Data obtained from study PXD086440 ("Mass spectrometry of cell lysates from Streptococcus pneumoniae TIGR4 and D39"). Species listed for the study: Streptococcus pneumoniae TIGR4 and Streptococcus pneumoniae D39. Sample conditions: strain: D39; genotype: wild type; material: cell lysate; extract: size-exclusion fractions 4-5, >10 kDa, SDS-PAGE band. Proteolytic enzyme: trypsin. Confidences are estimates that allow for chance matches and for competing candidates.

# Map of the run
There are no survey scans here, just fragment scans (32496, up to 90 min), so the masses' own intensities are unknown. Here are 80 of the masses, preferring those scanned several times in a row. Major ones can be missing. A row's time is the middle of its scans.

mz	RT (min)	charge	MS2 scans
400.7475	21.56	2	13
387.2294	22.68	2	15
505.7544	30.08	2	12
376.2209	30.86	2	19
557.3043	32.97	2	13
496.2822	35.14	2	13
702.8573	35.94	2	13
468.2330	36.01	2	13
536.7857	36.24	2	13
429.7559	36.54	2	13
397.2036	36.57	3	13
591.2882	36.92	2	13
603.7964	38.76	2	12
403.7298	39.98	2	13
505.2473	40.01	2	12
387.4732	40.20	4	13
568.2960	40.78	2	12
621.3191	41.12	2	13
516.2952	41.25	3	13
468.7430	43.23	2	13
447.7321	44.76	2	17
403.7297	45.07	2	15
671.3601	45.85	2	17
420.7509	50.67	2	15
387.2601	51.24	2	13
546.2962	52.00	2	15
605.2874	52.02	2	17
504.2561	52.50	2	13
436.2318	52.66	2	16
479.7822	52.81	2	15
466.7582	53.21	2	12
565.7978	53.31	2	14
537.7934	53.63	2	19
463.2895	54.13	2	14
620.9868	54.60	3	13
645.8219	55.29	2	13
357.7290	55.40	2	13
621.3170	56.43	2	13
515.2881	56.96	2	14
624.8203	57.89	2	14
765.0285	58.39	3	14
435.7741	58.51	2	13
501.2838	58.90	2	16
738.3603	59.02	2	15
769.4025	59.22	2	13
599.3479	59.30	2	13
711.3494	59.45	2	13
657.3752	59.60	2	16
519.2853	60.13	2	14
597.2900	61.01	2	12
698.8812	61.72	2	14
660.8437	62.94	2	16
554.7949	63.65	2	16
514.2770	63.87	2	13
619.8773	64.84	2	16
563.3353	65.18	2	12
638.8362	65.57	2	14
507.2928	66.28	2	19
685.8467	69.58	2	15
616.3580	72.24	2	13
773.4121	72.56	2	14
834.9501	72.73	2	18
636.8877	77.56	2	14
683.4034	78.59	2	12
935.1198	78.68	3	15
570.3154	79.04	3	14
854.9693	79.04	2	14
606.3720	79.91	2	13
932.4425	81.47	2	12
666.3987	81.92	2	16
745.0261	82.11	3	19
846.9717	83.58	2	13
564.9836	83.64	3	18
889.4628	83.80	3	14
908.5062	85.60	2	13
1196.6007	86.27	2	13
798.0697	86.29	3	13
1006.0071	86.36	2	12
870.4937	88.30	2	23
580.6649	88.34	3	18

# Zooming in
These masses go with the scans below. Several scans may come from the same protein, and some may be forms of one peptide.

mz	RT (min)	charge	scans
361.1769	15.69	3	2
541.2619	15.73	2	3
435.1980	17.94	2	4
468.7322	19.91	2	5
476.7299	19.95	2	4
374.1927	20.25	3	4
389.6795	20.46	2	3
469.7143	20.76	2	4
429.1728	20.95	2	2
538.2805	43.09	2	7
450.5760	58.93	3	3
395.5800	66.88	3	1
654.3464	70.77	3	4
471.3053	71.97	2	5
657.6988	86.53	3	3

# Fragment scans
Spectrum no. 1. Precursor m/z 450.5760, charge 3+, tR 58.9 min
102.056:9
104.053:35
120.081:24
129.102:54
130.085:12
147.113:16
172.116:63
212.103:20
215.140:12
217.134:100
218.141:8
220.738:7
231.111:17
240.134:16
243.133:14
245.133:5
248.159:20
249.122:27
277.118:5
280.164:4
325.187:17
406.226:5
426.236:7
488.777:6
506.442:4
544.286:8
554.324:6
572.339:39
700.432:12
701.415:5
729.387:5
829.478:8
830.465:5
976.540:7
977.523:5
Top hit: MIEFEKPNITK
ID confidence: 99%
Peak annotations: 147.113 is y(1), 248.159 is y(2), 572.339 is y(5), 700.432 is y(6), 829.478 is y(7), 976.540 is y(8), 488.777 is y(8)²⁺, 245.133 is b(2), 129.102 is y(1)-H2O, 130.085 is y(1)-NH3, 554.324 is y(5)-H2O, 544.286 is y(9)-H2O²⁺, 217.134 is a(2), 212.103 is internal PN, 215.140 is internal IT, 243.133 is internal IE, 249.122 is internal EF-CO, 277.118 is internal EF, 325.187 is internal PNI, 426.236 is internal PNIT, 102.056 is E immonium, 104.053 is M immonium, 120.081 is F immonium

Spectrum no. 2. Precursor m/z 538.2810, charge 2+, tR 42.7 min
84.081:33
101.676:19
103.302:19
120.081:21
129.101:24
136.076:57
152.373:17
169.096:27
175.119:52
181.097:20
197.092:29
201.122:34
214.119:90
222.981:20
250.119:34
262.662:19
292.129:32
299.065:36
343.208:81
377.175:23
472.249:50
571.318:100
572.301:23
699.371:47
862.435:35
Top hit: VNYQVEPAR
ID confidence: 99%
Peak annotations: 175.119 is y(1), 343.208 is y(3), 472.249 is y(4), 571.318 is y(5), 699.371 is y(6), 862.435 is y(7), 214.119 is b(2), 377.175 is b(3), 197.092 is b(2)-NH3, 169.096 is internal PA, 292.129 is internal YQ, 136.076 is Y immonium

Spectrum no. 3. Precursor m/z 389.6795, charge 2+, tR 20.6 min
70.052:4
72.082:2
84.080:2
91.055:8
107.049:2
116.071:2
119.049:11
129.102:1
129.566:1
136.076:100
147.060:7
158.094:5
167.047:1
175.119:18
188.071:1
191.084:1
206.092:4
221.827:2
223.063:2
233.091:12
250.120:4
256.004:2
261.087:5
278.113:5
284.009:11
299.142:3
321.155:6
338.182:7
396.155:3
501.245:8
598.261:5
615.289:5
Top hit: unidentified

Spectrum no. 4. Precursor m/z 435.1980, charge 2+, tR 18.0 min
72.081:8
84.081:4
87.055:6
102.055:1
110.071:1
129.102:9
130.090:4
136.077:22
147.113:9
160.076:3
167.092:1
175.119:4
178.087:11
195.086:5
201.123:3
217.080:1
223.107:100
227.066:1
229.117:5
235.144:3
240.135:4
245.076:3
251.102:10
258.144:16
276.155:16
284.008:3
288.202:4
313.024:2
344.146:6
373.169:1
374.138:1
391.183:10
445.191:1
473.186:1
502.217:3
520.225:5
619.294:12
Top hit: SYVEDEK
ID confidence: 99%
Peak annotations: 147.113 is y(1), 276.155 is y(2), 391.183 is y(3), 520.225 is y(4), 619.294 is y(5), 251.102 is b(2), 129.102 is y(1)-H2O, 258.144 is y(2)-H2O, 373.169 is y(3)-H2O, 502.217 is y(4)-H2O, 223.107 is a(2), 201.123 is internal VE-CO, 217.080 is internal ED-CO, 227.066 is internal ED-H2O, 229.117 is internal VE, 245.076 is internal ED, 344.146 is internal VED, 473.186 is internal VEDE, 72.081 is V immonium, 84.081 is K-NH3 immonium, 102.055 is E immonium, 136.077 is Y immonium

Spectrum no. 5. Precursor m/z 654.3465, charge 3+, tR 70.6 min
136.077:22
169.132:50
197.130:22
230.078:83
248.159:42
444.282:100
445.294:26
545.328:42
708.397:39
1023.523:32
Top hit: DNAPVGTLAVDSIYTPVTK
ID confidence: 90%
Peak annotations: 248.159 is y(2), 444.282 is y(4), 545.328 is y(5), 708.397 is y(6), 1023.523 is y(9), 230.078 is b(2), 169.132 is internal PV-CO, 197.130 is internal PV, 136.077 is Y immonium

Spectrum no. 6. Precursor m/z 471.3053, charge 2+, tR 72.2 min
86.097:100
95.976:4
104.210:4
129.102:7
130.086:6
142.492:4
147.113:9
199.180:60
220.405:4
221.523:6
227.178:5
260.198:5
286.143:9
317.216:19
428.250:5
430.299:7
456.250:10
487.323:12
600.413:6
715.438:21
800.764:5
Top hit: LIDLGLGLK
ID confidence: 99%
Peak annotations: 147.113 is y(1), 260.198 is y(2), 317.216 is y(3), 430.299 is y(4), 487.323 is y(5), 600.413 is y(6), 715.438 is y(7), 227.178 is b(2), 129.102 is y(1)-H2O, 130.086 is y(1)-NH3, 199.180 is a(2), 86.097 is L/I immonium

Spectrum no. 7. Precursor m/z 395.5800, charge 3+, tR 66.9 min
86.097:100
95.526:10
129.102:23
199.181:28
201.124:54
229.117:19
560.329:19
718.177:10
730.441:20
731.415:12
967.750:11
Top hit: LIDLGLGLKDK
ID confidence: 60%
Peak annotations: 560.329 is y(5), 730.441 is y(7), 129.102 is y(1)-H2O, 199.181 is a(2), 201.124 is internal ID-CO, 229.117 is internal ID, 86.097 is L/I immonium

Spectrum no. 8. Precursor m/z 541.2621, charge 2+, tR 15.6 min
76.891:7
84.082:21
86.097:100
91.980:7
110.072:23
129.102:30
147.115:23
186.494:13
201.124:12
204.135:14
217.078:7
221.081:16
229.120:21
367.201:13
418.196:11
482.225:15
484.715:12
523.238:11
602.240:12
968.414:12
Top hit: IDENKDYGK
ID confidence: 99%
Peak annotations: 147.115 is y(1), 204.135 is y(2), 367.201 is y(3), 482.225 is y(4), 968.414 is y(8), 484.715 is y(8)²⁺, 229.120 is b(2), 129.102 is y(1)-H2O, 418.196 is y(7)-H2O²⁺, 201.124 is a(2), 84.082 is K-NH3 immonium, 86.097 is L/I immonium

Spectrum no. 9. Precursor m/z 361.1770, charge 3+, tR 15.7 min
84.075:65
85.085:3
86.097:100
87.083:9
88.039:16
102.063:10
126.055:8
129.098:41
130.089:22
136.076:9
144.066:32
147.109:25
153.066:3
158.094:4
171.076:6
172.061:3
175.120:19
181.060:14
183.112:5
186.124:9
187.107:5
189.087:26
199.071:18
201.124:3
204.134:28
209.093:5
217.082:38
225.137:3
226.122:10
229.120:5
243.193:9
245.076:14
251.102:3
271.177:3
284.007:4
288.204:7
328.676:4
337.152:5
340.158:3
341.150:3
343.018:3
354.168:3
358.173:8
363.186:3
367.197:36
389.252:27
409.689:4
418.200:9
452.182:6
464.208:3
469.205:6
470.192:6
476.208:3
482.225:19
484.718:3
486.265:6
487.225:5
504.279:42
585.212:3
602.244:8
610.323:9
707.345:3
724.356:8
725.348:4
The same neutral mass as scan 8, at another charge and at about the same time. Shared peaks include that scan's b(2), y(2), y(3), y(4) and y(8)²⁺.
Top hit: IDENKDYGK
ID confidence: 99%
Peak annotations: 204.134 is y(2), 367.197 is y(3), 482.225 is y(4), 610.323 is y(5), 724.356 is y(6), 484.718 is y(8)²⁺, 229.120 is b(2), 358.173 is b(6)²⁺, 130.089 is y(1)-NH3, 186.124 is y(2)-H2O, 187.107 is y(2)-NH3, 464.208 is y(4)-H2O, 707.345 is y(6)-NH3, 354.168 is y(6)-NH3²⁺, 418.200 is y(7)-H2O²⁺, 476.208 is y(8)-NH3²⁺, 201.124 is a(2), 86.097 is L/I immonium, 88.039 is D immonium, 136.076 is Y immonium

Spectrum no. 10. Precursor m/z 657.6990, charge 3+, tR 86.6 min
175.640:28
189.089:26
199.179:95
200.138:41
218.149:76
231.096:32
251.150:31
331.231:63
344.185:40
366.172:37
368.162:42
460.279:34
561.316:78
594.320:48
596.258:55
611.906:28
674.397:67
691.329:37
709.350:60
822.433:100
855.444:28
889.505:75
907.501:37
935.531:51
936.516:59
Top hit: ILTEHLDLFTNLTEIAK
ID confidence: 50%
Next best: ILTEHLDLFTNLTELAK - 50%
The I/L forms fit the peaks equally well.
Peak annotations (best match): 218.149 is y(2), 331.231 is y(3), 460.279 is y(4), 561.316 is y(5), 674.397 is y(6), 889.505 is y(8), 594.320 is b(5), 822.433 is b(7), 935.531 is b(8), 200.138 is y(2)-H2O, 199.179 is a(2), 231.096 is internal TE, 251.150 is internal HL, 366.172 is internal HLD

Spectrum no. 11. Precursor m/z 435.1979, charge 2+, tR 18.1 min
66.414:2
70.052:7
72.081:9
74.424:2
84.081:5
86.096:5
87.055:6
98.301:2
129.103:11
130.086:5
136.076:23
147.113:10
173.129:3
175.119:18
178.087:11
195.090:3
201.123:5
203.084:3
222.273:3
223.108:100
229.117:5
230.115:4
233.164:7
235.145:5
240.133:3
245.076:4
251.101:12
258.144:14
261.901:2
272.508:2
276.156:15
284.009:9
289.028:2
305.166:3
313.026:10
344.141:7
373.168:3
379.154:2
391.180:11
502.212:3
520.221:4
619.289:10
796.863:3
The same precursor as scan 4 and at about the same time. The peaks in common include that scan's b(2), y(1), y(2), y(3), y(4) and y(5).
Top hit: SYVEDEK
ID confidence: 99%
Peak annotations: 147.113 is y(1), 276.156 is y(2), 391.180 is y(3), 520.221 is y(4), 619.289 is y(5), 251.101 is b(2), 129.103 is y(1)-H2O, 130.086 is y(1)-NH3, 258.144 is y(2)-H2O, 373.168 is y(3)-H2O, 502.212 is y(4)-H2O, 223.108 is a(2), 201.123 is internal VE-CO, 229.117 is internal VE, 245.076 is internal ED, 344.141 is internal VED, 72.081 is V immonium, 84.081 is K-NH3 immonium, 136.076 is Y immonium

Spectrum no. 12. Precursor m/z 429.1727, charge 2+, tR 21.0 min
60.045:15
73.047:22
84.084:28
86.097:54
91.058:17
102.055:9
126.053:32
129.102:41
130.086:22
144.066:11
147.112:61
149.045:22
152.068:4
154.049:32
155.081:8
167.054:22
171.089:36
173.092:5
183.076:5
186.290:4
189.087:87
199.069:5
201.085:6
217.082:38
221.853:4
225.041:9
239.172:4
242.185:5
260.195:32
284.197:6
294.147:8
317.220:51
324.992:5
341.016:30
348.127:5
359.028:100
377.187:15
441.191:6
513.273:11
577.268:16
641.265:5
Top hit: SEAEM[+15.9949]M[+15.9949]K
ID confidence: 98%
Peak annotations: 147.112 is y(1), 294.147 is y(2), 441.191 is y(3), 641.265 is y(5), 217.082 is b(2), 129.102 is y(1)-H2O, 130.086 is y(1)-NH3, 377.187 is y(3)-CH4SO, 577.268 is y(5)-CH4SO, 199.069 is b(2)-H2O, 60.045 is a(1), 189.087 is a(2), 102.055 is E immonium

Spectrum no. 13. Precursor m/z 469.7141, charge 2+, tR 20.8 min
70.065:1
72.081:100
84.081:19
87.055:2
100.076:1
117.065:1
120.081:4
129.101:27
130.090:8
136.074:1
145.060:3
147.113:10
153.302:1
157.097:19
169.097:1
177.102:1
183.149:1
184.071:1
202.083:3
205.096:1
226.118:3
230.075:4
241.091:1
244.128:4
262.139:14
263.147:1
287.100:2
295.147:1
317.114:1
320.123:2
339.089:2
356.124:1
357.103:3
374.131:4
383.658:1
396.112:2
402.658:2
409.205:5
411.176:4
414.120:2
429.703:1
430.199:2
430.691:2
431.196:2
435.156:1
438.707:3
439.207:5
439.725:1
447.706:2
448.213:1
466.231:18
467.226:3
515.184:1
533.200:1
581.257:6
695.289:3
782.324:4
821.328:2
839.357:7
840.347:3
Top hit: VGSNDGFDK
ID confidence: 99%
Peak annotations: 147.113 is y(1), 262.139 is y(2), 409.205 is y(3), 466.231 is y(4), 581.257 is y(5), 695.289 is y(6), 782.324 is y(7), 839.357 is y(8), 157.097 is b(2), 244.128 is b(3), 448.213 is y(4)-H2O, 821.328 is y(8)-H2O, 411.176 is y(8)-H2O²⁺, 226.118 is b(3)-H2O, 129.101 is a(2), 117.065 is internal GS-CO, 145.060 is internal GS, 177.102 is internal GF-CO, 184.071 is internal SN-H2O, 202.083 is internal SN, 205.096 is internal GF, 230.075 is internal ND, 287.100 is internal NDG, 320.123 is internal DGF, 374.131 is internal GSND, 72.081 is V immonium, 84.081 is K-NH3 immonium, 87.055 is N immonium, 120.081 is F immonium

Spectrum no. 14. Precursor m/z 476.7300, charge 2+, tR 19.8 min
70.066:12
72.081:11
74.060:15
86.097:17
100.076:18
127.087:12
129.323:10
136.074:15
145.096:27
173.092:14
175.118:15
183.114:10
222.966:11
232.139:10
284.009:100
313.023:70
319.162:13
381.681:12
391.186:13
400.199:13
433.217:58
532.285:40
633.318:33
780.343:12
Top hit: ATM[+15.9949]TVNSGR
ID confidence: 99%
Peak annotations: 175.118 is y(1), 232.139 is y(2), 433.217 is y(4), 532.285 is y(5), 173.092 is b(2), 381.681 is y(7)-H2O²⁺, 145.096 is a(2), 72.081 is V immonium, 74.060 is T immonium

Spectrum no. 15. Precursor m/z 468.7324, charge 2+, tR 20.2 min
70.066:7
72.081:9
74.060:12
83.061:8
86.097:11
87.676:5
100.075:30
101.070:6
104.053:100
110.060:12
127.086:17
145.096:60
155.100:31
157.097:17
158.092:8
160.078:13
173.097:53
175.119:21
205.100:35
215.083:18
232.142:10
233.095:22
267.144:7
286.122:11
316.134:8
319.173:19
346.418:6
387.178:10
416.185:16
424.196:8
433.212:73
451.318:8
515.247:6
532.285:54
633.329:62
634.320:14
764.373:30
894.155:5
Against scan 14, the neutral mass is about 16.00 Da lighter. Shared peaks include that scan's y(1), y(2), y(4) and y(5).
Top hit: ATMTVNSGR
ID confidence: 99%
Peak annotations: 175.119 is y(1), 232.142 is y(2), 319.173 is y(3), 433.212 is y(4), 532.285 is y(5), 633.329 is y(6), 764.373 is y(7), 158.092 is y(1)-NH3, 416.185 is y(4)-NH3, 515.247 is y(5)-NH3, 286.122 is b(3)-H2O, 145.096 is a(2), 205.100 is internal TM-CO, 215.083 is internal TM-H2O, 233.095 is internal TM, 72.081 is V immonium, 74.060 is T immonium, 104.053 is M immonium

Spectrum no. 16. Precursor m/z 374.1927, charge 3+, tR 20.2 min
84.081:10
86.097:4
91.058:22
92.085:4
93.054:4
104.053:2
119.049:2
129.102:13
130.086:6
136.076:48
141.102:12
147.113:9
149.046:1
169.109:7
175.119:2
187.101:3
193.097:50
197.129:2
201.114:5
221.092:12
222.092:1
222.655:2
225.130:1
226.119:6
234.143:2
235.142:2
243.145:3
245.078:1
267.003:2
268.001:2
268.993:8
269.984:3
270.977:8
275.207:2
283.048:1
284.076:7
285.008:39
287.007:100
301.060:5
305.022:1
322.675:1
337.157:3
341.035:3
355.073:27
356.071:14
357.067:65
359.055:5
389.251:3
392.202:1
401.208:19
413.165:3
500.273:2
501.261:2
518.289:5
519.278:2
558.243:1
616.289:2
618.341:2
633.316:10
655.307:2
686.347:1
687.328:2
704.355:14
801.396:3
Top hit: GYVPADENKK
ID confidence: 99%
Peak annotations: 147.113 is y(1), 275.207 is y(2), 389.251 is y(3), 518.289 is y(4), 633.316 is y(5), 704.355 is y(6), 801.396 is y(7), 401.208 is y(7)²⁺, 221.092 is b(2), 129.102 is y(1)-H2O, 130.086 is y(1)-NH3, 500.273 is y(4)-H2O, 501.261 is y(4)-NH3, 616.289 is y(5)-NH3, 686.347 is y(6)-H2O, 687.328 is y(6)-NH3, 392.202 is y(7)-H2O²⁺, 193.097 is a(2), 413.165 is internal PADE, 655.307 is internal PADENK, 84.081 is K-NH3 immonium, 136.076 is Y immonium

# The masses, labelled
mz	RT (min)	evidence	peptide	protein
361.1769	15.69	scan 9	IDENKDYGK	rpoA
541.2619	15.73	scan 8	IDENKDYGK	rpoA
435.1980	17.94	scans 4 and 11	SYVEDEK	rpoA
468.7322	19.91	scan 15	ATMTVNSGR	rpoA
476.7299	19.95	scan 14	ATM[+15.9949]TVNSGR	rpoA
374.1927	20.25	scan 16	GYVPADENKK	rpoA
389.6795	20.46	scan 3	unlabelled	-
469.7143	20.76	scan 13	VGSNDGFDK	rpoA
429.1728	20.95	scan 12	SEAEM[+15.9949]M[+15.9949]K	rpoA
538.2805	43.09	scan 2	VNYQVEPAR	rpoA
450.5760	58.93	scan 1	MIEFEKPNITK	rpoA
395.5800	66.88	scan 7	LIDLGLGLKDK (uncertain)	rpoA, if the peptide is right
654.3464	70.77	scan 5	DNAPVGTLAVDSIYTPVTK	rpoA
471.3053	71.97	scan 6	LIDLGLGLK	rpoA
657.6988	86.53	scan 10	ILTEHLDLFTNLTEIAK (I or L uncertain)	rpoA

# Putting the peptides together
- Scans 1, 2, 4, 5, 6, 8, 9, 10, 11, 12, 13, 14, 15 and 16: 11 peptides of DNA-directed RNA polymerase subunit alpha (rpoA, Q04ML1). These scans cover residues 1-20, 87-93, 136-191, 214-230, 279-285 and 301-309 of its 311 residues. Scan 7 may belong here too.